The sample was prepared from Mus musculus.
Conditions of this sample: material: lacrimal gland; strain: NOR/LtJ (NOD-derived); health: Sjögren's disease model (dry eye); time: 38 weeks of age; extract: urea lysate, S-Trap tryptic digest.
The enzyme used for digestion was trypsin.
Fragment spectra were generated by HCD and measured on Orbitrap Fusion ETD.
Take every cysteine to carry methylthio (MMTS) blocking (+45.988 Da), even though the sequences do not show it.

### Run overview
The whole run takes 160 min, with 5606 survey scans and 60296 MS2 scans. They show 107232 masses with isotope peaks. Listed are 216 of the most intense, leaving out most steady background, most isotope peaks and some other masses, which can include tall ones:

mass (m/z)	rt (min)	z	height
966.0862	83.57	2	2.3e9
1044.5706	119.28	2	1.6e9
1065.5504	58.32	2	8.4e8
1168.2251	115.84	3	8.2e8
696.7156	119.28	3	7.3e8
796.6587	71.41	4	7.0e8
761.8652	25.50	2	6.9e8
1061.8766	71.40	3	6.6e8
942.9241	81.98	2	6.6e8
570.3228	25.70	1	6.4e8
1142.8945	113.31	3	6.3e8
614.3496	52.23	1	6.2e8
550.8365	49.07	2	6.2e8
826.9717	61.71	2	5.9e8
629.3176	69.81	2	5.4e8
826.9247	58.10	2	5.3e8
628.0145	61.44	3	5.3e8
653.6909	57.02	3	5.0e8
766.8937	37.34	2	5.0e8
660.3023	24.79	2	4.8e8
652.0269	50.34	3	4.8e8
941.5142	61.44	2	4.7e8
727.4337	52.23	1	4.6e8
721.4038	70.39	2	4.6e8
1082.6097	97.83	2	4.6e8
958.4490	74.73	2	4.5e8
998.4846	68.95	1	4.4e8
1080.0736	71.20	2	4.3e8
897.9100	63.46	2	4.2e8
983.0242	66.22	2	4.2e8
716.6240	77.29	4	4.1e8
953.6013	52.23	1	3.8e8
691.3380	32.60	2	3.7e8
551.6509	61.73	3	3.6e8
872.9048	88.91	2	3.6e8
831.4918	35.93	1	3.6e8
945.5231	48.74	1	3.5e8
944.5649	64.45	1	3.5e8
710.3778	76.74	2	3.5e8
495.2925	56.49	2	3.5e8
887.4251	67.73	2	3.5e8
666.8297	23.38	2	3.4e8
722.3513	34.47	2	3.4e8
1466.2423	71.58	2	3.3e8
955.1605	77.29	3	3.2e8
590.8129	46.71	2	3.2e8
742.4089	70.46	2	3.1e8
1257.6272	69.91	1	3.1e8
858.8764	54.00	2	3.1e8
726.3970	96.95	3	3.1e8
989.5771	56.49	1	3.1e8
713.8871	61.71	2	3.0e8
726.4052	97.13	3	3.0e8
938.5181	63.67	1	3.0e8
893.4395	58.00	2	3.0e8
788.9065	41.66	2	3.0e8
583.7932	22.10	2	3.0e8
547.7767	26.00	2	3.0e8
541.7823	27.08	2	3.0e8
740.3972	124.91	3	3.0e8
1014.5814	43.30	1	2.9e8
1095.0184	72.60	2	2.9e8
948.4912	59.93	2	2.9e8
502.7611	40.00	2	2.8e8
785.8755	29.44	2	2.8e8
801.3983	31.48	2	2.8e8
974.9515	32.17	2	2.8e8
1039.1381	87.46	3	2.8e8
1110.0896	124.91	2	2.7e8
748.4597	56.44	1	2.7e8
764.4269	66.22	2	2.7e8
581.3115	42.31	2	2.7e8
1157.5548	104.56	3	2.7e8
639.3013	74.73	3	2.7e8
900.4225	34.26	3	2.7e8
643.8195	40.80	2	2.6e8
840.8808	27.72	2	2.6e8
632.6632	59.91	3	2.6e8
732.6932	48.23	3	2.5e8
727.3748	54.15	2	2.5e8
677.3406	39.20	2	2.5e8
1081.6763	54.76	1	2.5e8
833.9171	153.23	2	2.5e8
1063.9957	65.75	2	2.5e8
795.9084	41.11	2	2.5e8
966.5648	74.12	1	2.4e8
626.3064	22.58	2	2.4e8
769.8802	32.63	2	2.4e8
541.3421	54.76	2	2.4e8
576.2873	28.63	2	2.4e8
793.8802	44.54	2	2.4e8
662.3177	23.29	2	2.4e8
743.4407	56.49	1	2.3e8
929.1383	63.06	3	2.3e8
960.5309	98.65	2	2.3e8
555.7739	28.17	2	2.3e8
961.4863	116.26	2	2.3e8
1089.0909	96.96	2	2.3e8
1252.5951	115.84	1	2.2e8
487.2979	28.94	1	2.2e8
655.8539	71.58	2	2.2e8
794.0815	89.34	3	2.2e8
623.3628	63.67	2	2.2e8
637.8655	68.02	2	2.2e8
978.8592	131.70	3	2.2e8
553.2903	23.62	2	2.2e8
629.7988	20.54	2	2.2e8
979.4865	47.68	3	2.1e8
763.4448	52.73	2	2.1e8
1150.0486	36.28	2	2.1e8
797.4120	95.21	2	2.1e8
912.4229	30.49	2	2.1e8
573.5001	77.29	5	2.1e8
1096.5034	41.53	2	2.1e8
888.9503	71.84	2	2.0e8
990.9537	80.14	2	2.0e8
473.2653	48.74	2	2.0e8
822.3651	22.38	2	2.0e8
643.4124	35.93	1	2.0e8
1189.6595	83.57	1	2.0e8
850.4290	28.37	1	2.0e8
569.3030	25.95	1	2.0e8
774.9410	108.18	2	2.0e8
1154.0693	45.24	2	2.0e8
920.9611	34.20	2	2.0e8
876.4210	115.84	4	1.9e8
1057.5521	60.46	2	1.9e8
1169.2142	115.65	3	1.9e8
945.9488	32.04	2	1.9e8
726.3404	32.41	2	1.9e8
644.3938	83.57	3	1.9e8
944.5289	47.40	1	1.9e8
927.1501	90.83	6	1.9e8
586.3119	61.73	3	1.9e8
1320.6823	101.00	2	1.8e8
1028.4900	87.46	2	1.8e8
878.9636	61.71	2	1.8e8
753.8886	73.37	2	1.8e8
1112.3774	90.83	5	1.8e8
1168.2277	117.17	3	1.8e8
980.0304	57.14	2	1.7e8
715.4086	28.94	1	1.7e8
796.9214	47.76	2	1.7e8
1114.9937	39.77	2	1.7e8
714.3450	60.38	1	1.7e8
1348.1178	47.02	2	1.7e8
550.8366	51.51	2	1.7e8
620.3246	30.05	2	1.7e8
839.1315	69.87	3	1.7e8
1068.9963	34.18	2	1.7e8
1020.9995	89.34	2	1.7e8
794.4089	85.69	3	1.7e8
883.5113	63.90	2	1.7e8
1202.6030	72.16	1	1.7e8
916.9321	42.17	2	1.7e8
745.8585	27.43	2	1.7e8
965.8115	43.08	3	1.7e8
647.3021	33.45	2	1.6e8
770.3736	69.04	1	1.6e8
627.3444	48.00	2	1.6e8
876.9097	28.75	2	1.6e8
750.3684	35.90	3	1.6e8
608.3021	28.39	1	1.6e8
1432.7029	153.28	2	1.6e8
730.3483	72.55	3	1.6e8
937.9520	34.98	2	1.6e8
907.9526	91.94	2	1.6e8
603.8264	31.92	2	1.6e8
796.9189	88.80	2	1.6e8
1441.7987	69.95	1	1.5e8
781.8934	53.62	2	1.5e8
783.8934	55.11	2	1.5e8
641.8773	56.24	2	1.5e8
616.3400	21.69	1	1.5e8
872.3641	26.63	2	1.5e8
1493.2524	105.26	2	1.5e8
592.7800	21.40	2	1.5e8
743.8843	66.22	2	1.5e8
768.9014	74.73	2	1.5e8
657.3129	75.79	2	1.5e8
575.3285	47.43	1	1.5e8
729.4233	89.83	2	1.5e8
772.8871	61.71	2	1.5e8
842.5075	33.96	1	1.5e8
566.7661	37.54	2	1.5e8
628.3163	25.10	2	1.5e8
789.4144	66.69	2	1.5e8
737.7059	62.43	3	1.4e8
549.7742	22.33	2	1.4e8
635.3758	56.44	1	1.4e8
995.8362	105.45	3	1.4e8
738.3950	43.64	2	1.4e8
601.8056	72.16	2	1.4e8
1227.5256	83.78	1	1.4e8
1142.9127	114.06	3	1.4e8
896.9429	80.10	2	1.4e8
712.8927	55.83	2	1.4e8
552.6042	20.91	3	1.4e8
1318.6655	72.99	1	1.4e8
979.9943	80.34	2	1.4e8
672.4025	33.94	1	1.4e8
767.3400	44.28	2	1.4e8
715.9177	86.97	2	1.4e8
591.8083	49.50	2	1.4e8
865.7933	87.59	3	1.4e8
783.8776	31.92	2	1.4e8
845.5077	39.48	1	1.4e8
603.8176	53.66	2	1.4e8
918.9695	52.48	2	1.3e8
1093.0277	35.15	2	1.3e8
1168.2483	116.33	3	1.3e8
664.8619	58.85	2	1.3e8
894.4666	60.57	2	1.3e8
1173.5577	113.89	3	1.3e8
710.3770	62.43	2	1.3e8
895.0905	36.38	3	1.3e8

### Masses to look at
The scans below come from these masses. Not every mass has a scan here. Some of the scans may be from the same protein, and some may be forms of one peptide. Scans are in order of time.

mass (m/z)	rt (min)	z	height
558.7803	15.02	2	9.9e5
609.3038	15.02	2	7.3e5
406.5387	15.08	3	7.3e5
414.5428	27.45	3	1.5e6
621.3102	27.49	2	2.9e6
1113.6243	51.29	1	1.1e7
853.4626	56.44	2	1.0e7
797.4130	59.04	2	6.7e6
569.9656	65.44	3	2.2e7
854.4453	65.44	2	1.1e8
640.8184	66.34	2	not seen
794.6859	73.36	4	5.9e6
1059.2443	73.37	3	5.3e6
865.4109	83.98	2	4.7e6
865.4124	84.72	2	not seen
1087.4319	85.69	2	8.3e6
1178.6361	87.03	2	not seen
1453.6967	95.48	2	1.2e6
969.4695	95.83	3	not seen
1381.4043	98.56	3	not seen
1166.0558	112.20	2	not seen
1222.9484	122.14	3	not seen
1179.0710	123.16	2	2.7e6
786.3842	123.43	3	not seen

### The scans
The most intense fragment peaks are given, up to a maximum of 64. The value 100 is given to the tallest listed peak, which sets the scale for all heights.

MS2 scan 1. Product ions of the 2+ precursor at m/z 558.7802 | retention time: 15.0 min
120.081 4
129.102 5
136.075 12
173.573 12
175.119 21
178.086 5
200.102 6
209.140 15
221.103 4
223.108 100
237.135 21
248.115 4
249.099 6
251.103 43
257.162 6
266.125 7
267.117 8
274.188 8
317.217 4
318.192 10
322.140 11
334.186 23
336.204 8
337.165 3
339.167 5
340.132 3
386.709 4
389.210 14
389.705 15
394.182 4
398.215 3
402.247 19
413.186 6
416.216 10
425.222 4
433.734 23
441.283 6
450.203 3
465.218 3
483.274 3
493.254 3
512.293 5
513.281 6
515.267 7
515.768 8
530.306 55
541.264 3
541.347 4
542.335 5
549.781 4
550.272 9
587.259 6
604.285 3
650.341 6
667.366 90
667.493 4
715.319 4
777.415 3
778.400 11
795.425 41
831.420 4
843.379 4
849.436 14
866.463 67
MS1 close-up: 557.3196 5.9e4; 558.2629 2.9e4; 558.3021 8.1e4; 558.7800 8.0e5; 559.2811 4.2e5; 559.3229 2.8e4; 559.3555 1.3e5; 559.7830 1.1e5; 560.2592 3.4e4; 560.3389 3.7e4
Peaks accounted for: 175.119 is y1, 274.188 is y2, 402.247 is y3, 530.306 is y4, 667.366 is y5, 334.186 is y5++, 795.425 is y6, 398.215 is y6++, 866.463 is y7, 433.734 is y7++, 515.267 is y8++, 251.103 is b2, 322.140 is b3, 450.203 is b4, 587.259 is b5, 715.319 is b6, 843.379 is b7, 257.162 is y2-NH3, 512.293 is y4-H2O, 513.281 is y4-NH3, 650.341 is y5-NH3, 778.400 is y6-NH3, 389.705 is y6-NH3++, 849.436 is y7-NH3, 425.222 is y7-NH3++, 413.186 is b7-H2O++, 223.108 is a2, 549.781 is precursor-H2O++, 550.272 is precursor-NH3++, 200.102 is AQ internal, 266.125 is QH internal, 337.165 is AQH internal, 394.182 is QHQ internal, 493.254 is HQQV internal, 136.075 is imm(Y), 515.768 is y8++ 13C
Plausible peptides:
#1 SYAQHQQVR (99%)
Protein: Small ribosomal subunit protein eS1 (Rps3a, P97351)

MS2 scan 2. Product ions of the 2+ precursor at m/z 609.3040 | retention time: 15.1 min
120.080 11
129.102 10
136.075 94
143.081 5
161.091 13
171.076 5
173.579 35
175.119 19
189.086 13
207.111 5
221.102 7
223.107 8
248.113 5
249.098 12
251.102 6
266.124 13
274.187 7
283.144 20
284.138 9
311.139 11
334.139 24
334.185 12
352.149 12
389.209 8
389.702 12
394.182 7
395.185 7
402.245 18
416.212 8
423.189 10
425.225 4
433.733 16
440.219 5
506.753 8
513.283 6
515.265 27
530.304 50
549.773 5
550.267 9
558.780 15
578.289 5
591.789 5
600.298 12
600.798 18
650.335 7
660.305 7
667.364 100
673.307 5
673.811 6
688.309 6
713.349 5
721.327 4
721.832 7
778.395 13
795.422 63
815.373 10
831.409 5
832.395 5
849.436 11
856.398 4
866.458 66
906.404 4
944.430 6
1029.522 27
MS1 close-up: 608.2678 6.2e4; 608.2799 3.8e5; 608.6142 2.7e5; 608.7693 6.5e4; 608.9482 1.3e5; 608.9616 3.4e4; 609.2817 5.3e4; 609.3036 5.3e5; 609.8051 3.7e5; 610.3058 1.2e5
Against scan 1, the neutral mass is about 101.05 Da heavier. The two peak together, so the shorter may have broken off the longer in the ion source. The peaks in common include that scan's y3, y4, y5, y5++, y6, y7, y7++ and y8++. Shifted by that mass: scan 1's b2 to 352.149 (b3 here), b3 to 423.189 (b4 here), b5 to 688.309 (b6 here).
Peaks accounted for: 175.119 is y1, 274.187 is y2, 402.245 is y3, 530.304 is y4, 667.364 is y5, 334.185 is y5++, 795.422 is y6, 866.458 is y7, 433.733 is y7++, 1029.522 is y8, 515.265 is y8++, 558.780 is y9++, 189.086 is b2, 352.149 is b3, 423.189 is b4, 688.309 is b6, 650.335 is y5-NH3, 778.395 is y6-NH3, 389.702 is y6-NH3++, 849.436 is y7-NH3, 506.753 is y8-NH3++, 549.773 is y9-H2O++, 550.267 is y9-NH3++, 171.076 is b2-H2O, 334.139 is b3-H2O, 161.091 is a2, 660.305 is a6, 600.298 is precursor-H2O++, 223.107 is SY-CO internal, 251.102 is SY internal, 266.124 is QH internal, 394.182 is QHQ internal, 136.075 is imm(Y), 600.798 is precursor-H2O++ 13C
Plausible peptides:
#1 TSYAQHQQVR (99%)
Protein: Small ribosomal subunit protein eS1 (Rps3a, P97351)

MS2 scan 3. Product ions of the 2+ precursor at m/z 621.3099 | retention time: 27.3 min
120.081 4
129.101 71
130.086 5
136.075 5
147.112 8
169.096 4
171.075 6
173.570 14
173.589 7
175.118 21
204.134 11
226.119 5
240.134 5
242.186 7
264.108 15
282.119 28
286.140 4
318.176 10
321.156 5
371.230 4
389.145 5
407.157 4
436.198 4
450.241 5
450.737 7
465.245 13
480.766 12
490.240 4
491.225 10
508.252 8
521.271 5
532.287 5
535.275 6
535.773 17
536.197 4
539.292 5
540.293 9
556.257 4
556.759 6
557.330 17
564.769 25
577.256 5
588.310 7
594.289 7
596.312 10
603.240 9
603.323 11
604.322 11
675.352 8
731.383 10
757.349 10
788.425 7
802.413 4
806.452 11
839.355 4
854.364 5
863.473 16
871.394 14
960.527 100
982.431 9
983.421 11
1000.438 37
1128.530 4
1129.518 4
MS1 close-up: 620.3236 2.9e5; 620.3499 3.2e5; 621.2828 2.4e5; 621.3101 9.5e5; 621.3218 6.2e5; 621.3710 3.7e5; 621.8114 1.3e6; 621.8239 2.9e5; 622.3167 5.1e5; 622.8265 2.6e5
Peaks accounted for: 147.112 is y1, 204.134 is y2, 318.176 is y3, 465.245 is y4, 594.289 is y5, 757.349 is y6, 871.394 is y7, 436.198 is y7++, 1000.438 is y8, 1128.530 is y9, 564.769 is y9++, 242.186 is b2, 371.230 is b3, 129.101 is y1-H2O, 130.086 is y1-NH3, 577.256 is y5-NH3, 854.364 is y7-NH3, 982.431 is y8-H2O, 983.421 is y8-NH3, 556.257 is y9-NH3++, 389.145 is ENY-H2O internal, 407.157 is ENY internal, 536.197 is ENYE internal, 120.081 is imm(F), 136.075 is imm(Y)
Plausible peptides:
#1 IKENYEFNGK (99%)
Protein: Long-chain fatty acid transport protein 2 (Slc27a2, O35488)

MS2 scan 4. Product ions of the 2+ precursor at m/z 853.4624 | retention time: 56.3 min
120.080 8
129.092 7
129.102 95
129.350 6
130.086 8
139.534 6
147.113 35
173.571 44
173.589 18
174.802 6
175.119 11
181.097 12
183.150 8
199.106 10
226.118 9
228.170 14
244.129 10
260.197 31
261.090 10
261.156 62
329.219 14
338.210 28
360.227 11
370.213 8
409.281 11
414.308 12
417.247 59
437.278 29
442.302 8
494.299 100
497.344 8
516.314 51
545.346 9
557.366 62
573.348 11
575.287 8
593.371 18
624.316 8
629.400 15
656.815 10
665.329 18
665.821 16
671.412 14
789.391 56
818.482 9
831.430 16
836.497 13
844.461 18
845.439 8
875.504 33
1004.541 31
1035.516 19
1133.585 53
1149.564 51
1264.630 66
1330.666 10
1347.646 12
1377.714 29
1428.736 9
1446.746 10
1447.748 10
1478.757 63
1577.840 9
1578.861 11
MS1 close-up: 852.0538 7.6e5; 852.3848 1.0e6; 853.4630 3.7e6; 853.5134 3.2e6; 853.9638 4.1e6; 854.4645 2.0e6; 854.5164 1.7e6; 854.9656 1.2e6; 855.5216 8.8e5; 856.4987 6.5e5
Peaks accounted for: 147.113 is y1, 260.197 is y2, 557.366 is y5, 671.412 is y6, 818.482 is y7, 875.504 is y8, 1004.541 is y9, 1133.585 is y10, 1264.630 is y11, 1377.714 is y12, 1478.757 is y13, 1577.840 is y14, 228.170 is b2, 329.219 is b3, 442.302 is b4, 573.348 is b5, 831.430 is b7, 1035.516 is b9, 1149.564 is b10, 575.287 is b10++, 1347.646 is b12, 1446.746 is b13, 129.102 is y1-H2O, 130.086 is y1-NH3, 665.329 is b12-H2O++, 665.821 is b12-NH3++, 1428.736 is b13-H2O, 414.308 is a4, 545.346 is a5, 844.461 is precursor-H2O++, 181.097 is PT-H2O internal, 199.106 is PT internal, 261.090 is ME internal, 120.080 is imm(F), 1447.748 is b13 13C
Plausible peptides:
#1 KVTLMEEGFNPTVIK (99%)
Protein: Long-chain fatty acid transport protein 2 (Slc27a2, O35488)

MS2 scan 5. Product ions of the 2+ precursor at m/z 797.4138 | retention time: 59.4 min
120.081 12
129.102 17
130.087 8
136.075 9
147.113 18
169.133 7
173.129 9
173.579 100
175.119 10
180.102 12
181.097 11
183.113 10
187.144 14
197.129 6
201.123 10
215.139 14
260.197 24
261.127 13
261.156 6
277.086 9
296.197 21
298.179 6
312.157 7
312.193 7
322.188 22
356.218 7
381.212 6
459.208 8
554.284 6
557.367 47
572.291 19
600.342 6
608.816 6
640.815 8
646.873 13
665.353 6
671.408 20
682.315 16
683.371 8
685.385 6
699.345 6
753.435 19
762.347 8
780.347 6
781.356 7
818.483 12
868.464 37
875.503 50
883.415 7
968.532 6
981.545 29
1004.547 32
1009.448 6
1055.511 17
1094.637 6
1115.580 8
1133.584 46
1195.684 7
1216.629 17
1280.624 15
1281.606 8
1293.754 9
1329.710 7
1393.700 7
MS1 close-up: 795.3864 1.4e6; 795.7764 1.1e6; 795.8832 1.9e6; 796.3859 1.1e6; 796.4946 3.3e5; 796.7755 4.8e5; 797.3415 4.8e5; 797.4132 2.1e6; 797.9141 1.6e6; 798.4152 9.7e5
Against scan 4, the neutral mass is about 112.10 Da lighter. Recurring here: that scan's y1, y2, y5, y6, y7, y8, y9 and y10.
Peaks accounted for: 147.113 is y1, 260.197 is y2, 557.367 is y5, 671.408 is y6, 818.483 is y7, 875.503 is y8, 1004.547 is y9, 1133.584 is y10, 1280.624 is y11, 640.815 is y11++, 1393.700 is y12, 201.123 is b2, 129.102 is y1-H2O, 130.087 is y1-NH3, 1115.580 is y10-H2O, 1216.629 is y11-CH4SO, 608.816 is y11-CH4SO++, 1329.710 is y12-CH4SO, 183.113 is b2-H2O, 296.197 is b3-H2O, 173.129 is a2, 298.179 is PTV internal, 120.081 is imm(F)
Plausible peptides:
#1 VTLM[+15.9949]EEGFNPTVIK (99%)
Protein: Long-chain fatty acid transport protein 2 (Slc27a2, O35488)

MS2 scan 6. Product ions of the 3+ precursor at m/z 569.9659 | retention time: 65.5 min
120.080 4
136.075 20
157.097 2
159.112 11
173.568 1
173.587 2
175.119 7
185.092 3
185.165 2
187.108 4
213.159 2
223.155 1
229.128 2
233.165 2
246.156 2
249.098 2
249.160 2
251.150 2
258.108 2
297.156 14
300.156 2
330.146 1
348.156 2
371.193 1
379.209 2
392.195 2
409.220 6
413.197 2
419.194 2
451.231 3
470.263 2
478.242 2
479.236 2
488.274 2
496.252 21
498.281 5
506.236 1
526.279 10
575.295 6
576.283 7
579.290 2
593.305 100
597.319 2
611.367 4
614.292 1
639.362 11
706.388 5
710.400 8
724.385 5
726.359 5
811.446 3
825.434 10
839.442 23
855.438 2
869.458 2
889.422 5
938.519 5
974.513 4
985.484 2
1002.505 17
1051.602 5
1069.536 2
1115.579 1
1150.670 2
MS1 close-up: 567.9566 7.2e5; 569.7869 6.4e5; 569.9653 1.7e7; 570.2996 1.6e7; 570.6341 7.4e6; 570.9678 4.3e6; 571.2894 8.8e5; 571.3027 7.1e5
Peaks accounted for: 175.119 is y1, 246.156 is y2, 409.220 is y3, 496.252 is y4, 593.305 is y5, 297.156 is y5++, 706.388 is y6, 869.458 is y7, 1069.536 is y9, 526.279 is b4, 639.362 is b5, 710.400 is b6, 839.442 is b7, 1002.505 is b8, 229.128 is y2-NH3, 392.195 is y3-NH3, 478.242 is y4-H2O, 575.295 is y5-H2O, 576.283 is y5-NH3, 985.484 is b8-NH3, 233.165 is a2, 498.281 is a4, 611.367 is a5, 811.446 is a7, 974.513 is a8, 157.097 is PS-CO internal, 185.092 is PS internal, 223.155 is HI-CO internal, 251.150 is HI internal, 330.146 is PSY-H2O internal, 348.156 is PSY internal, 379.209 is QHI internal, 413.197 is FQH internal, 419.194 is PSYA internal, 451.231 is HIAE internal, 120.080 is imm(F), 136.075 is imm(Y)
Plausible peptides:
#1 LFQHIAEYLPSYAR (99%)
Protein: Long-chain fatty acid transport protein 2 (Slc27a2, O35488)

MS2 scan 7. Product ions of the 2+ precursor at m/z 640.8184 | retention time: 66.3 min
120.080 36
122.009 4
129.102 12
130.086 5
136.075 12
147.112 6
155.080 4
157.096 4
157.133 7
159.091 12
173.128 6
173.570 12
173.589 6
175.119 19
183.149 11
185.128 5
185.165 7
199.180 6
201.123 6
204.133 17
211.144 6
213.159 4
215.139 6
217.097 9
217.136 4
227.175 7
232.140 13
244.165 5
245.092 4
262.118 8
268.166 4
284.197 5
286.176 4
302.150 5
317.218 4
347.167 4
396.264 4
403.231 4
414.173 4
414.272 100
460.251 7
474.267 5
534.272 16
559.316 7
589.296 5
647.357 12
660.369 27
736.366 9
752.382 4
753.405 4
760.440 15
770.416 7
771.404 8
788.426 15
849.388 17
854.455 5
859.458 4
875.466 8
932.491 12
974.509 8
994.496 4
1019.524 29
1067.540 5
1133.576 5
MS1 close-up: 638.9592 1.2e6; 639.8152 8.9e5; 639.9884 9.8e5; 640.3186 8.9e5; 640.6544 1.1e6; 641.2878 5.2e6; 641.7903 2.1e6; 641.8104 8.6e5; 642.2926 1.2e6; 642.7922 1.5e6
Peaks accounted for: 175.119 is y1, 403.231 is y3, 534.272 is y4, 647.357 is y5, 760.440 is y6, 875.466 is y7, 932.491 is y8, 1019.524 is y9, 1133.576 is y10, 262.118 is b2, 245.092 is b2-NH3, 120.080 is imm(F)
Plausible peptides:
#1 FNSGDLLMIDR (99%)
Protein: Long-chain fatty acid transport protein 2 (Slc27a2, O35488)

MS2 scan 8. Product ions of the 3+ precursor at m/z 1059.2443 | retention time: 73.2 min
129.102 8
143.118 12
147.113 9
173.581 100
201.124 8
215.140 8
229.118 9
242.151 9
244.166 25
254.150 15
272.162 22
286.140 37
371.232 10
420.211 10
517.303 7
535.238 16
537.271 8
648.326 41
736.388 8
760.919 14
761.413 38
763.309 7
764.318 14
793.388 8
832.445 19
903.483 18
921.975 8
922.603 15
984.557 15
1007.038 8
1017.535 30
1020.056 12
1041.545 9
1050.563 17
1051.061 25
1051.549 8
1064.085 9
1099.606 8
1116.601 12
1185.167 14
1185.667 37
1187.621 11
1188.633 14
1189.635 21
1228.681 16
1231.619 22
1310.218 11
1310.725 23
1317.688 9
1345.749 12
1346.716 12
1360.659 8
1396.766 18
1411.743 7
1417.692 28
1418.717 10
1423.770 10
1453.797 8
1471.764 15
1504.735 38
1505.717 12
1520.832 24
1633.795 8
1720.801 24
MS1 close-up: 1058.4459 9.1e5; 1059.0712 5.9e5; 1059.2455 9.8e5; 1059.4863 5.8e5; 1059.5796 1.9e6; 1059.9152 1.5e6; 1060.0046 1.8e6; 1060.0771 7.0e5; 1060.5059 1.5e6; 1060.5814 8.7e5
Peaks accounted for: 147.113 is y1, 244.166 is y2, 922.603 is y8, 1185.167 is y22++, 1228.681 is y23++, 1310.218 is y24++, 272.162 is b3, 1345.749 is b26++, 129.102 is y1-H2O, 254.150 is b3-H2O, 143.118 is a2, 1185.667 is y22++ 13C, 1310.725 is y24++ 13C
Plausible peptides:
#1 GITITAYSPLGSPDRPSAKPEDPLLLEIPK (90%)
Protein: aldose reductase (Akr1b10, Q8BIV6)

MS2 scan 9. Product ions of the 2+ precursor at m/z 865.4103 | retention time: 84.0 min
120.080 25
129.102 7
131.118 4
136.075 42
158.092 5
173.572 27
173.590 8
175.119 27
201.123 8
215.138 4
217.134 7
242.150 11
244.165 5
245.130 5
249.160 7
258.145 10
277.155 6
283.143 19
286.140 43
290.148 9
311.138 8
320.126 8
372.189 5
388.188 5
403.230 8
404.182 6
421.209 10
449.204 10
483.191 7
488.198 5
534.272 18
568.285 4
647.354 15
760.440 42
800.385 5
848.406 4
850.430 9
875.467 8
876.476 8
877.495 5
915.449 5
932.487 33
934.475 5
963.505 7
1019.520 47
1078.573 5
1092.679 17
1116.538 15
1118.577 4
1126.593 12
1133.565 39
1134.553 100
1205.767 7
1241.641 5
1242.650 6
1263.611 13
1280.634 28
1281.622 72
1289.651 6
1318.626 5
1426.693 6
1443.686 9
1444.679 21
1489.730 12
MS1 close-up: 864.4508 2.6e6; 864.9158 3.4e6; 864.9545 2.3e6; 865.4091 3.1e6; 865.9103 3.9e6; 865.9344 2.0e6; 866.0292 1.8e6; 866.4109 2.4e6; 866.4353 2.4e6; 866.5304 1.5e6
Relative to scan 7, this peptide measures about 449.18 Da heavier. Shared peaks include that scan's y1, y3, y4, y5, y6, y7, y8 and y9.
Peaks accounted for: 175.119 is y1, 290.148 is y2, 403.230 is y3, 534.272 is y4, 647.354 is y5, 760.440 is y6, 875.467 is y7, 932.487 is y8, 1019.520 is y9, 1134.553 is y10, 1281.622 is y11, 1444.679 is y12, 286.140 is b3, 449.204 is b4, 158.092 is y1-NH3, 1116.538 is y10-H2O, 1263.611 is y11-H2O, 258.145 is a3, 421.209 is a4, 245.130 is LM internal, 249.160 is IY-CO internal, 277.155 is IY internal, 283.143 is YF-CO internal, 311.138 is YF internal, 120.080 is imm(F), 136.075 is imm(Y), 876.476 is y7 13C
Plausible peptides:
#1 GDIYFN[+0.9840]SGDLLMIDR (80%)
#2 GDIYFNSGDLLMIDR selected as M+1 (15%)
Protein: Long-chain fatty acid transport protein 2 (Slc27a2, O35488)

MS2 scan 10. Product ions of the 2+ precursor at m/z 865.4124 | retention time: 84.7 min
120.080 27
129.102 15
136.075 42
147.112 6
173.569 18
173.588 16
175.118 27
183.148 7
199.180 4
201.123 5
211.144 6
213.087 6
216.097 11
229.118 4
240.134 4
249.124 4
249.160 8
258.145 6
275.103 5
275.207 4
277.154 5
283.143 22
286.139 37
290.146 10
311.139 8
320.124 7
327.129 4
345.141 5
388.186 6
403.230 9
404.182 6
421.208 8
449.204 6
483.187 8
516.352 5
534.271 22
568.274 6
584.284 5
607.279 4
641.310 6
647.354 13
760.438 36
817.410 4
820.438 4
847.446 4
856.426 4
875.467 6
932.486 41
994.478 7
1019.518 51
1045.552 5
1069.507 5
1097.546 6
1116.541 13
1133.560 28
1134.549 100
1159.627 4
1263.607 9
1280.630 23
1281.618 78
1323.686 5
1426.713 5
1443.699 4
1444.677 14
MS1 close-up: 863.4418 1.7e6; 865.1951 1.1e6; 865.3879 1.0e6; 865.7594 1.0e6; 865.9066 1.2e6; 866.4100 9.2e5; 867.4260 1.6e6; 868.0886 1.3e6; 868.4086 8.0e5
Relative to scan 7, this peptide measures about 449.19 Da heavier. Shared peaks include that scan's y1, y3, y4, y5, y6, y7, y8 and y9.
Peaks accounted for: 175.118 is y1, 290.146 is y2, 403.230 is y3, 534.271 is y4, 647.354 is y5, 760.438 is y6, 875.467 is y7, 932.486 is y8, 1019.518 is y9, 1134.549 is y10, 1281.618 is y11, 641.310 is y11++, 1444.677 is y12, 286.139 is b3, 449.204 is b4, 1116.541 is y10-H2O, 1263.607 is y11-H2O, 258.145 is a3, 421.208 is a4, 201.123 is DI-CO internal, 229.118 is DI internal, 249.160 is IY-CO internal, 277.154 is IY internal, 283.143 is YF-CO internal, 311.139 is YF internal, 120.080 is imm(F), 136.075 is imm(Y)
Plausible peptides:
#1 GDIYFN[+0.9840]SGDLLMIDR (80%)
#2 GDIYFNSGDLLMIDR selected as M+1 (10%)
Protein: Long-chain fatty acid transport protein 2 (Slc27a2, O35488)

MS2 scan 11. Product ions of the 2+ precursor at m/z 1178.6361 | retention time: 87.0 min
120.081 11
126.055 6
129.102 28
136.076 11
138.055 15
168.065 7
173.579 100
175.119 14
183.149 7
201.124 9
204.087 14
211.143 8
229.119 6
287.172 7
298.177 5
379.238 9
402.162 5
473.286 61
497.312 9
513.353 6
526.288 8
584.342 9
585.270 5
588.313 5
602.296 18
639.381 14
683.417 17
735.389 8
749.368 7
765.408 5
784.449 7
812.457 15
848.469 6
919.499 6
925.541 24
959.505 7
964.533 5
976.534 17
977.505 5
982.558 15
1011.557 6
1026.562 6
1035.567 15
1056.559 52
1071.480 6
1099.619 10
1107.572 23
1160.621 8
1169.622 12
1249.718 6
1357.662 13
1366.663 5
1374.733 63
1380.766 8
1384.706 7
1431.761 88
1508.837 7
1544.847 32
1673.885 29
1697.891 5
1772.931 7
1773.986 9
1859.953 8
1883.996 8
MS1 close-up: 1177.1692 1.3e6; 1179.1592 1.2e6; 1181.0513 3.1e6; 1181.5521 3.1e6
Peaks accounted for: 175.119 is y1, 473.286 is y4, 588.313 is y5, 735.389 is y6, 848.469 is y7, 919.499 is y8, 976.534 is y9, 1107.572 is y10, 1374.733 is y13, 1431.761 is y14, 1544.847 is y15, 1673.885 is y16, 1772.931 is y17, 1859.953 is y18, 1035.567 is y20++, 1099.619 is y21++, 287.172 is b3, 497.312 is b5, 584.342 is b6, 683.417 is b7, 812.457 is b8, 925.541 is b9, 982.558 is b10, 1249.718 is b13, 1380.766 is b14, 1508.837 is b16, 1883.996 is b19, 959.505 is y9-NH3, 1026.562 is y20-H2O++, 964.533 is b10-H2O, 1169.622 is precursor-H2O++, 201.124 is LS internal, 229.119 is VE internal, 298.177 is PLS internal, 526.288 is PLSVE internal, 639.381 is PLSVEL internal, 120.081 is imm(F)
Plausible peptides:
#1 TGKPLSVELGPGIMGAIFDGIQR (99%)
Protein: V-type proton ATPase catalytic subunit A (Atp6v1a, P50516)

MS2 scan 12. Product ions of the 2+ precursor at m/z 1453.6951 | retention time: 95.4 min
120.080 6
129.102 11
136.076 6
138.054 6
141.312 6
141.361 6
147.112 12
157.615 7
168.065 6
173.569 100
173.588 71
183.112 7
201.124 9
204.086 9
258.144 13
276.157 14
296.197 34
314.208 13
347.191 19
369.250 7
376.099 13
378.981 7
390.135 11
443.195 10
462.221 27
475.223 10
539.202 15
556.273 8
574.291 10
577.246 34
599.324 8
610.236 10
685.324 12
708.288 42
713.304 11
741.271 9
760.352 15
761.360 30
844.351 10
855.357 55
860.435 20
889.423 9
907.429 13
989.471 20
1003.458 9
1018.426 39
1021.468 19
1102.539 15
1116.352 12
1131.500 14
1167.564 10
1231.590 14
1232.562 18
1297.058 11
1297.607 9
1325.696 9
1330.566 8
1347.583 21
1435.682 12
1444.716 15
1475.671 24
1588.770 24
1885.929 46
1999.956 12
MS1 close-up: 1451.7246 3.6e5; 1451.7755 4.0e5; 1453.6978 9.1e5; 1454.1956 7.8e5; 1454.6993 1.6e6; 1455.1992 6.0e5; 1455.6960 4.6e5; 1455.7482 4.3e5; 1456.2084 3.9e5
Peaks accounted for: 147.112 is y1, 276.157 is y2, 347.191 is y3, 462.221 is y4, 577.246 is y5, 708.288 is y6, 855.357 is y7, 1018.426 is y8, 1131.500 is y9, 1232.562 is y10, 1347.583 is y11, 1475.671 is y12, 1588.770 is y13, 1885.929 is y16, 1999.956 is y17, 1102.539 is y19++, 1231.590 is y21++, 201.124 is b2, 314.208 is b3, 574.291 is b5, 760.352 is b7, 907.429 is b8, 1021.468 is b9, 129.102 is y1-H2O, 258.144 is y2-H2O, 1330.566 is y11-NH3, 183.112 is b2-H2O, 296.197 is b3-H2O, 556.273 is b5-H2O, 685.324 is b6-H2O, 889.423 is b8-H2O, 1003.458 is b9-H2O, 1444.716 is precursor-H2O++, 390.135 is MEE internal, 475.223 is TLME internal, 120.080 is imm(F), 136.076 is imm(Y)
Plausible peptides:
#1 VTLMEEGFNPTVIKDTLYFMDDAEK (99%)
Protein: Long-chain fatty acid transport protein 2 (Slc27a2, O35488)

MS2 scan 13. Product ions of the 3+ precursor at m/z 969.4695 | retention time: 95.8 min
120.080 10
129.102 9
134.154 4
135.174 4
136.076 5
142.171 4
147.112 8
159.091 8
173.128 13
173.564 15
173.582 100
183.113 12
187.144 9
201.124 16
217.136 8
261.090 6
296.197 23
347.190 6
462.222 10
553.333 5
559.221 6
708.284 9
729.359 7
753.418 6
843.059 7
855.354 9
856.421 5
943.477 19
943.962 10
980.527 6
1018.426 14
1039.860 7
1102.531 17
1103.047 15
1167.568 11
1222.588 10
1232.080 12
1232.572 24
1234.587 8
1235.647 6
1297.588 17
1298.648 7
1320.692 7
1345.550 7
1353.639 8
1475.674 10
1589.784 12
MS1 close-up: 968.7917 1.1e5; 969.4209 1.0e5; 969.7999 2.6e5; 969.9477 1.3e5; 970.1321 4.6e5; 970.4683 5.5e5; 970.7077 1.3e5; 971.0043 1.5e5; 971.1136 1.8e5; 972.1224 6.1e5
Same neutral mass as scan 12, in a different charge state and at about the same time. The peaks in common include that scan's y3, y4, y6, y7, y8, y10, y12 and y19++.
Peaks accounted for: 147.112 is y1, 347.190 is y3, 462.222 is y4, 708.284 is y6, 855.354 is y7, 1018.426 is y8, 1232.572 is y10, 1475.674 is y12, 943.477 is y16++, 1102.531 is y19++, 1353.639 is y23++, 201.124 is b2, 129.102 is y1-H2O, 1222.588 is y21-H2O++, 183.113 is b2-H2O, 296.197 is b3-H2O, 173.128 is a2, 261.090 is ME internal, 120.080 is imm(F), 136.076 is imm(Y)
Plausible peptides:
#1 VTLMEEGFNPTVIKDTLYFMDDAEK (90%)
Protein: Long-chain fatty acid transport protein 2 (Slc27a2, O35488)

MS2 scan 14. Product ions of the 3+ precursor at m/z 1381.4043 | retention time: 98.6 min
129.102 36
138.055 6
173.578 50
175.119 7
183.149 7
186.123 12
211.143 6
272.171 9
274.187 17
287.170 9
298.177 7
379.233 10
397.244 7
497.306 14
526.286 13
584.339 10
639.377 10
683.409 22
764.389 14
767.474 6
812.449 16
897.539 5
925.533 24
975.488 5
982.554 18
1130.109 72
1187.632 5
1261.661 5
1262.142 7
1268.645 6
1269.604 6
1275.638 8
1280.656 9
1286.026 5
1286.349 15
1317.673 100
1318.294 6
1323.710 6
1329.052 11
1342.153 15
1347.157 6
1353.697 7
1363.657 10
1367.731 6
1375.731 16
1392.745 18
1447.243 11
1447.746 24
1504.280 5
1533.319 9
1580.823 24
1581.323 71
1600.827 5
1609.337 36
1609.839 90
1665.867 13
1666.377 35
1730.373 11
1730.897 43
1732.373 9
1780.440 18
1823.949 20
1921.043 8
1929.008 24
Relative to scan 11, the neutral mass is about 1785.93 Da heavier. Shared peaks include that scan's b3, b5, b6, b7, b8, b9, b10 and y1.
Peaks accounted for: 175.119 is y1, 272.171 is y2, 1392.745 is y12, 1130.109 is y20++, 1187.632 is y21++, 1447.243 is y26++, 1580.823 is y29++, 1609.337 is y30++, 1665.867 is y31++, 287.170 is b3, 497.306 is b5, 584.339 is b6, 683.409 is b7, 812.449 is b8, 925.533 is b9, 982.554 is b10, 1375.731 is b27++, 1261.661 is y11-H2O, 1600.827 is y30-NH3++, 897.539 is a9, 183.149 is PL-CO internal, 186.123 is GK internal, 211.143 is PL internal, 298.177 is PLS internal, 397.244 is PLSV internal, 526.286 is PLSVE internal, 1447.746 is y26++ 13C, 1581.323 is y29++ 13C, 1609.839 is y30++ 13C, 1666.377 is y31++ 13C
Plausible peptides:
#1 TGKPLSVELGPGIMGAIFDGIQRPLSDISSQTQSIYIPR (90%)
Protein: V-type proton ATPase catalytic subunit A (Atp6v1a, P50516)

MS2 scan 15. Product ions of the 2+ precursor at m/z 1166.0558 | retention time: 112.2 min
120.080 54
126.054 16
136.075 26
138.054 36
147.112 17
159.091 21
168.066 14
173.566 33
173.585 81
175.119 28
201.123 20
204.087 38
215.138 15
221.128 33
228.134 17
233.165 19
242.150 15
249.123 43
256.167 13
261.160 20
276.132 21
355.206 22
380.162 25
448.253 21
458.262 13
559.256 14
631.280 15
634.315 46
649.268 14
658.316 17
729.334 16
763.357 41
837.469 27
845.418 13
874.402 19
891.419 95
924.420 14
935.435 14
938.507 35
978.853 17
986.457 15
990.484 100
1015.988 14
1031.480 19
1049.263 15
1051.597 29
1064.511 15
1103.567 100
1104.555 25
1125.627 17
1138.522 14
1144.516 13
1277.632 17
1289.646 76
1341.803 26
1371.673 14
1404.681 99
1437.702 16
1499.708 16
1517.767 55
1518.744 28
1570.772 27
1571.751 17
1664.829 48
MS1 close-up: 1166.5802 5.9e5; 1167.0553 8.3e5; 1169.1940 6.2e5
Peaks accounted for: 175.119 is y1, 448.253 is y4, 634.315 is y6, 763.357 is y7, 891.419 is y8, 990.484 is y9, 1103.567 is y10, 1289.646 is y11, 1404.681 is y12, 1517.767 is y13, 1664.829 is y14, 249.123 is b2, 380.162 is b3, 649.268 is b6-H2O, 221.128 is a2, 228.134 is VQ internal, 233.165 is FL-CO internal, 261.160 is FL internal, 120.080 is imm(F), 159.091 is imm(W)
Plausible peptides:
#1 TFMASEFLDWLVQEGEATTR (99%)
Protein: DEP domain-containing mTOR-interacting protein (Deptor, Q570Y9)

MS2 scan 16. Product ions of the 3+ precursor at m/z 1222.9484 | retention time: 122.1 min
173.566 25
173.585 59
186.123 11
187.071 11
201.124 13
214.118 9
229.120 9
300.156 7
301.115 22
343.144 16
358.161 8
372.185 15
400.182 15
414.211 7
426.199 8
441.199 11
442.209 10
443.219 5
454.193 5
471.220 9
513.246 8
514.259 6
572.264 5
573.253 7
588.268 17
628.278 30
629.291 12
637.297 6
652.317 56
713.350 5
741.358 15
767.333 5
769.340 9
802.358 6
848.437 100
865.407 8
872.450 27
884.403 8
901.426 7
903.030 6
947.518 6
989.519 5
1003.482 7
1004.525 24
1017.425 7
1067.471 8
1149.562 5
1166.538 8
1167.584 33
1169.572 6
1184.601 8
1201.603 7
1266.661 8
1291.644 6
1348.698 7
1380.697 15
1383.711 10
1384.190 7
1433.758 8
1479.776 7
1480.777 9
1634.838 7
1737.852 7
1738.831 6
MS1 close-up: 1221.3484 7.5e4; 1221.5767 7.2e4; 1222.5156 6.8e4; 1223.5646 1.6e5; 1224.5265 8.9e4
Peaks accounted for: 652.317 is y6, 848.437 is y8, 1004.525 is y10, 1167.584 is y11, 1266.661 is y12, 1380.697 is y13, 1479.776 is y14, 1737.852 is y16, 1184.601 is y22++, 1383.711 is y26++, 187.071 is b2, 301.115 is b3, 400.182 is b4, 471.220 is b5, 572.264 is b6, 802.358 is b8, 901.426 is b9, 454.193 is b5-NH3, 884.403 is b9-NH3, 372.185 is a4, 186.123 is NV-CO internal, 201.124 is EV-CO internal, 214.118 is NV internal, 229.120 is EV internal, 300.156 is EVA internal, 358.161 is VEE internal, 1480.777 is y14 13C
Plausible peptides:
#1 GENVATTEVADIVGLVDFVEEVNVYGVPVPGHEGR (99%)
Protein: Long-chain fatty acid transport protein 2 (Slc27a2, O35488)

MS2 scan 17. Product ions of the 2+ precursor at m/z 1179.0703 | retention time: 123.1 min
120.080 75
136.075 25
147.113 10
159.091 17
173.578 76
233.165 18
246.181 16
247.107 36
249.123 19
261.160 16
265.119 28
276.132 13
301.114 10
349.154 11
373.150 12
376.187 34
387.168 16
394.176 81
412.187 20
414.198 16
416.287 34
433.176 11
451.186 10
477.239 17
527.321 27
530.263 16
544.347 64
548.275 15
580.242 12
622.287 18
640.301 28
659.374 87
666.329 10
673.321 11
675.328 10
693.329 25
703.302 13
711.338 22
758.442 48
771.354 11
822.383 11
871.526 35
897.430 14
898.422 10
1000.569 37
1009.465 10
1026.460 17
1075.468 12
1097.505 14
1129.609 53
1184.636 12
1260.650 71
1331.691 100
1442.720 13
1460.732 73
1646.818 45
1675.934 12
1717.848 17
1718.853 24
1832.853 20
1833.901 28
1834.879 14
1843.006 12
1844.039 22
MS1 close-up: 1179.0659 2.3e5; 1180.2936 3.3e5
Peaks accounted for: 147.113 is y1, 246.181 is y2, 416.287 is y4, 544.347 is y5, 659.374 is y6, 758.442 is y7, 871.526 is y8, 1000.569 is y9, 1129.609 is y10, 1260.650 is y11, 1331.691 is y12, 1460.732 is y13, 1646.818 is y14, 1717.848 is y15, 265.119 is b2, 412.187 is b3, 640.301 is b5, 711.338 is b6, 1026.460 is b8, 1097.505 is b9, 527.321 is y5-NH3, 1442.720 is y13-H2O, 247.107 is b2-H2O, 394.176 is b3-H2O, 622.287 is b5-H2O, 693.329 is b6-H2O, 233.165 is FL-CO internal, 249.123 is TF internal, 261.160 is FL internal, 301.114 is DQG internal, 373.150 is DAW internal, 376.187 is FLD internal, 387.168 is AWE internal, 414.198 is DQGL internal, 477.239 is TFLD internal, 120.080 is imm(F), 136.075 is imm(Y), 159.091 is imm(W), 1718.853 is y15 13C
Plausible peptides:
#1 YTFLDAWEAMEELVDQGLVK (99%)
Protein: aldose reductase (Akr1b10, Q8BIV6)

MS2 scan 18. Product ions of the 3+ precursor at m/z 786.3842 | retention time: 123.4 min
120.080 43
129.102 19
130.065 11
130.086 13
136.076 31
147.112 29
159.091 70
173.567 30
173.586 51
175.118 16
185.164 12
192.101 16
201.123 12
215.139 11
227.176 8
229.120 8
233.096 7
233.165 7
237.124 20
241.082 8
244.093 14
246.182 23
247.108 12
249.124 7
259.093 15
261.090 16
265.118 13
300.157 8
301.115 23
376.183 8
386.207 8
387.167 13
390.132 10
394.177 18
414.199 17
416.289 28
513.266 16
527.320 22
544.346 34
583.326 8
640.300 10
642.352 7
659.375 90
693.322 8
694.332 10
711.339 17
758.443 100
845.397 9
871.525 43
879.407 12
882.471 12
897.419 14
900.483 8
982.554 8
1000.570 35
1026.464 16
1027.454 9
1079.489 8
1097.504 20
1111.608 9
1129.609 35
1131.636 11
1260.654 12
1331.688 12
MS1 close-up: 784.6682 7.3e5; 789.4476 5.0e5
Same neutral mass as scan 17, in a different charge state and at about the same time. Recurring here: scan 17's y5, y6, y7, y8, y9, y10, y11 and y12.
Peaks accounted for: 147.112 is y1, 246.182 is y2, 416.289 is y4, 544.346 is y5, 659.375 is y6, 758.443 is y7, 871.525 is y8, 1000.570 is y9, 1129.609 is y10, 1260.654 is y11, 1331.688 is y12, 265.118 is b2, 640.300 is b5, 711.339 is b6, 897.419 is b7, 1026.464 is b8, 1097.504 is b9, 129.102 is y1-H2O, 130.086 is y1-NH3, 527.320 is y5-NH3, 642.352 is y6-NH3, 982.554 is y9-H2O, 1111.608 is y10-H2O, 247.108 is b2-H2O, 394.177 is b3-H2O, 693.322 is b6-H2O, 879.407 is b7-H2O, 1079.489 is b9-H2O, 237.124 is a2, 201.123 is LD-CO internal, 229.120 is LD internal, 233.096 is ME-CO internal, 241.082 is EE-H2O internal, 244.093 is DQ internal, 249.124 is TF internal, 259.093 is EE internal, 261.090 is ME internal, 300.157 is LDA internal, 301.115 is DQG internal, 387.167 is AWE internal, 390.132 is MEE internal, 414.199 is DQGL internal, 120.080 is imm(F), 136.076 is imm(Y), 159.091 is imm(W)
Plausible peptides:
#1 YTFLDAWEAMEELVDQGLVK (99%)
Protein: aldose reductase (Akr1b10, Q8BIV6)

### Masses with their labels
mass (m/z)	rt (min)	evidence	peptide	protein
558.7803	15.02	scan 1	SYAQHQQVR	Rps3a
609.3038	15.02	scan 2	TSYAQHQQVR	Rps3a
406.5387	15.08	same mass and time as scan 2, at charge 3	TSYAQHQQVR	Rps3a
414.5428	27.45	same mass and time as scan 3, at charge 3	IKENYEFNGK	Slc27a2
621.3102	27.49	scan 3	IKENYEFNGK	Slc27a2
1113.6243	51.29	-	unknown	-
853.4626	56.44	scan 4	KVTLMEEGFNPTVIK	Slc27a2
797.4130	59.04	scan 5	VTLM[+15.9949]EEGFNPTVIK	Slc27a2
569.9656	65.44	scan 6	LFQHIAEYLPSYAR	Slc27a2
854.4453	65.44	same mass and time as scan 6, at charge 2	LFQHIAEYLPSYAR	Slc27a2
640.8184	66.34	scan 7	FNSGDLLMIDR	Slc27a2
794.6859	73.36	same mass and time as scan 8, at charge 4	GITITAYSPLGSPDRPSAKPEDPLLLEIPK	Akr1b10
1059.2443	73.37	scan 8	GITITAYSPLGSPDRPSAKPEDPLLLEIPK	Akr1b10
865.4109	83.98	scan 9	GDIYFN[+0.9840]SGDLLMIDR (uncertain)	Slc27a2
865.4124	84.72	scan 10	GDIYFN[+0.9840]SGDLLMIDR (uncertain)	Slc27a2
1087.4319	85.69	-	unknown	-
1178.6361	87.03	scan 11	TGKPLSVELGPGIMGAIFDGIQR	Atp6v1a
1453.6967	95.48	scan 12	VTLMEEGFNPTVIKDTLYFMDDAEK	Slc27a2
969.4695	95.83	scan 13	VTLMEEGFNPTVIKDTLYFMDDAEK	Slc27a2
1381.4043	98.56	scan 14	TGKPLSVELGPGIMGAIFDGIQRPLSDISSQTQSIYIPR	Atp6v1a
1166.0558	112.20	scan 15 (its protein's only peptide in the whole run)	TFMASEFLDWLVQEGEATTR	Deptor (rests on one peptide)
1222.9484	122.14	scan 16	GENVATTEVADIVGLVDFVEEVNVYGVPVPGHEGR	Slc27a2
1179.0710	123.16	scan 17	YTFLDAWEAMEELVDQGLVK	Akr1b10
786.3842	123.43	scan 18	YTFLDAWEAMEELVDQGLVK	Akr1b10

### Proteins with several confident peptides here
- Scans 1 and 2: 2 peptides of Small ribosomal subunit protein eS1 (Rps3a, P97351). These scans cover residues 153-162 of its 264 residues.
- Scans 3, 4, 5, 6, 7, 9, 10, 12, 13 and 16: 8 peptides of Long-chain fatty acid transport protein 2 (Slc27a2, O35488). These scans cover residues 457-471, 489-523, 531-540, 542-555 and 575-600 of its 620 residues.
- Scans 8, 17 and 18: 2 peptides of aldose reductase (Akr1b10, Q8BIV6). These scans cover residues 136-155 and 204-233 of its 316 residues.
- Scans 11 and 14: 2 peptides of V-type proton ATPase catalytic subunit A (Atp6v1a, P50516). These scans cover residues 82-120 of its 617 residues.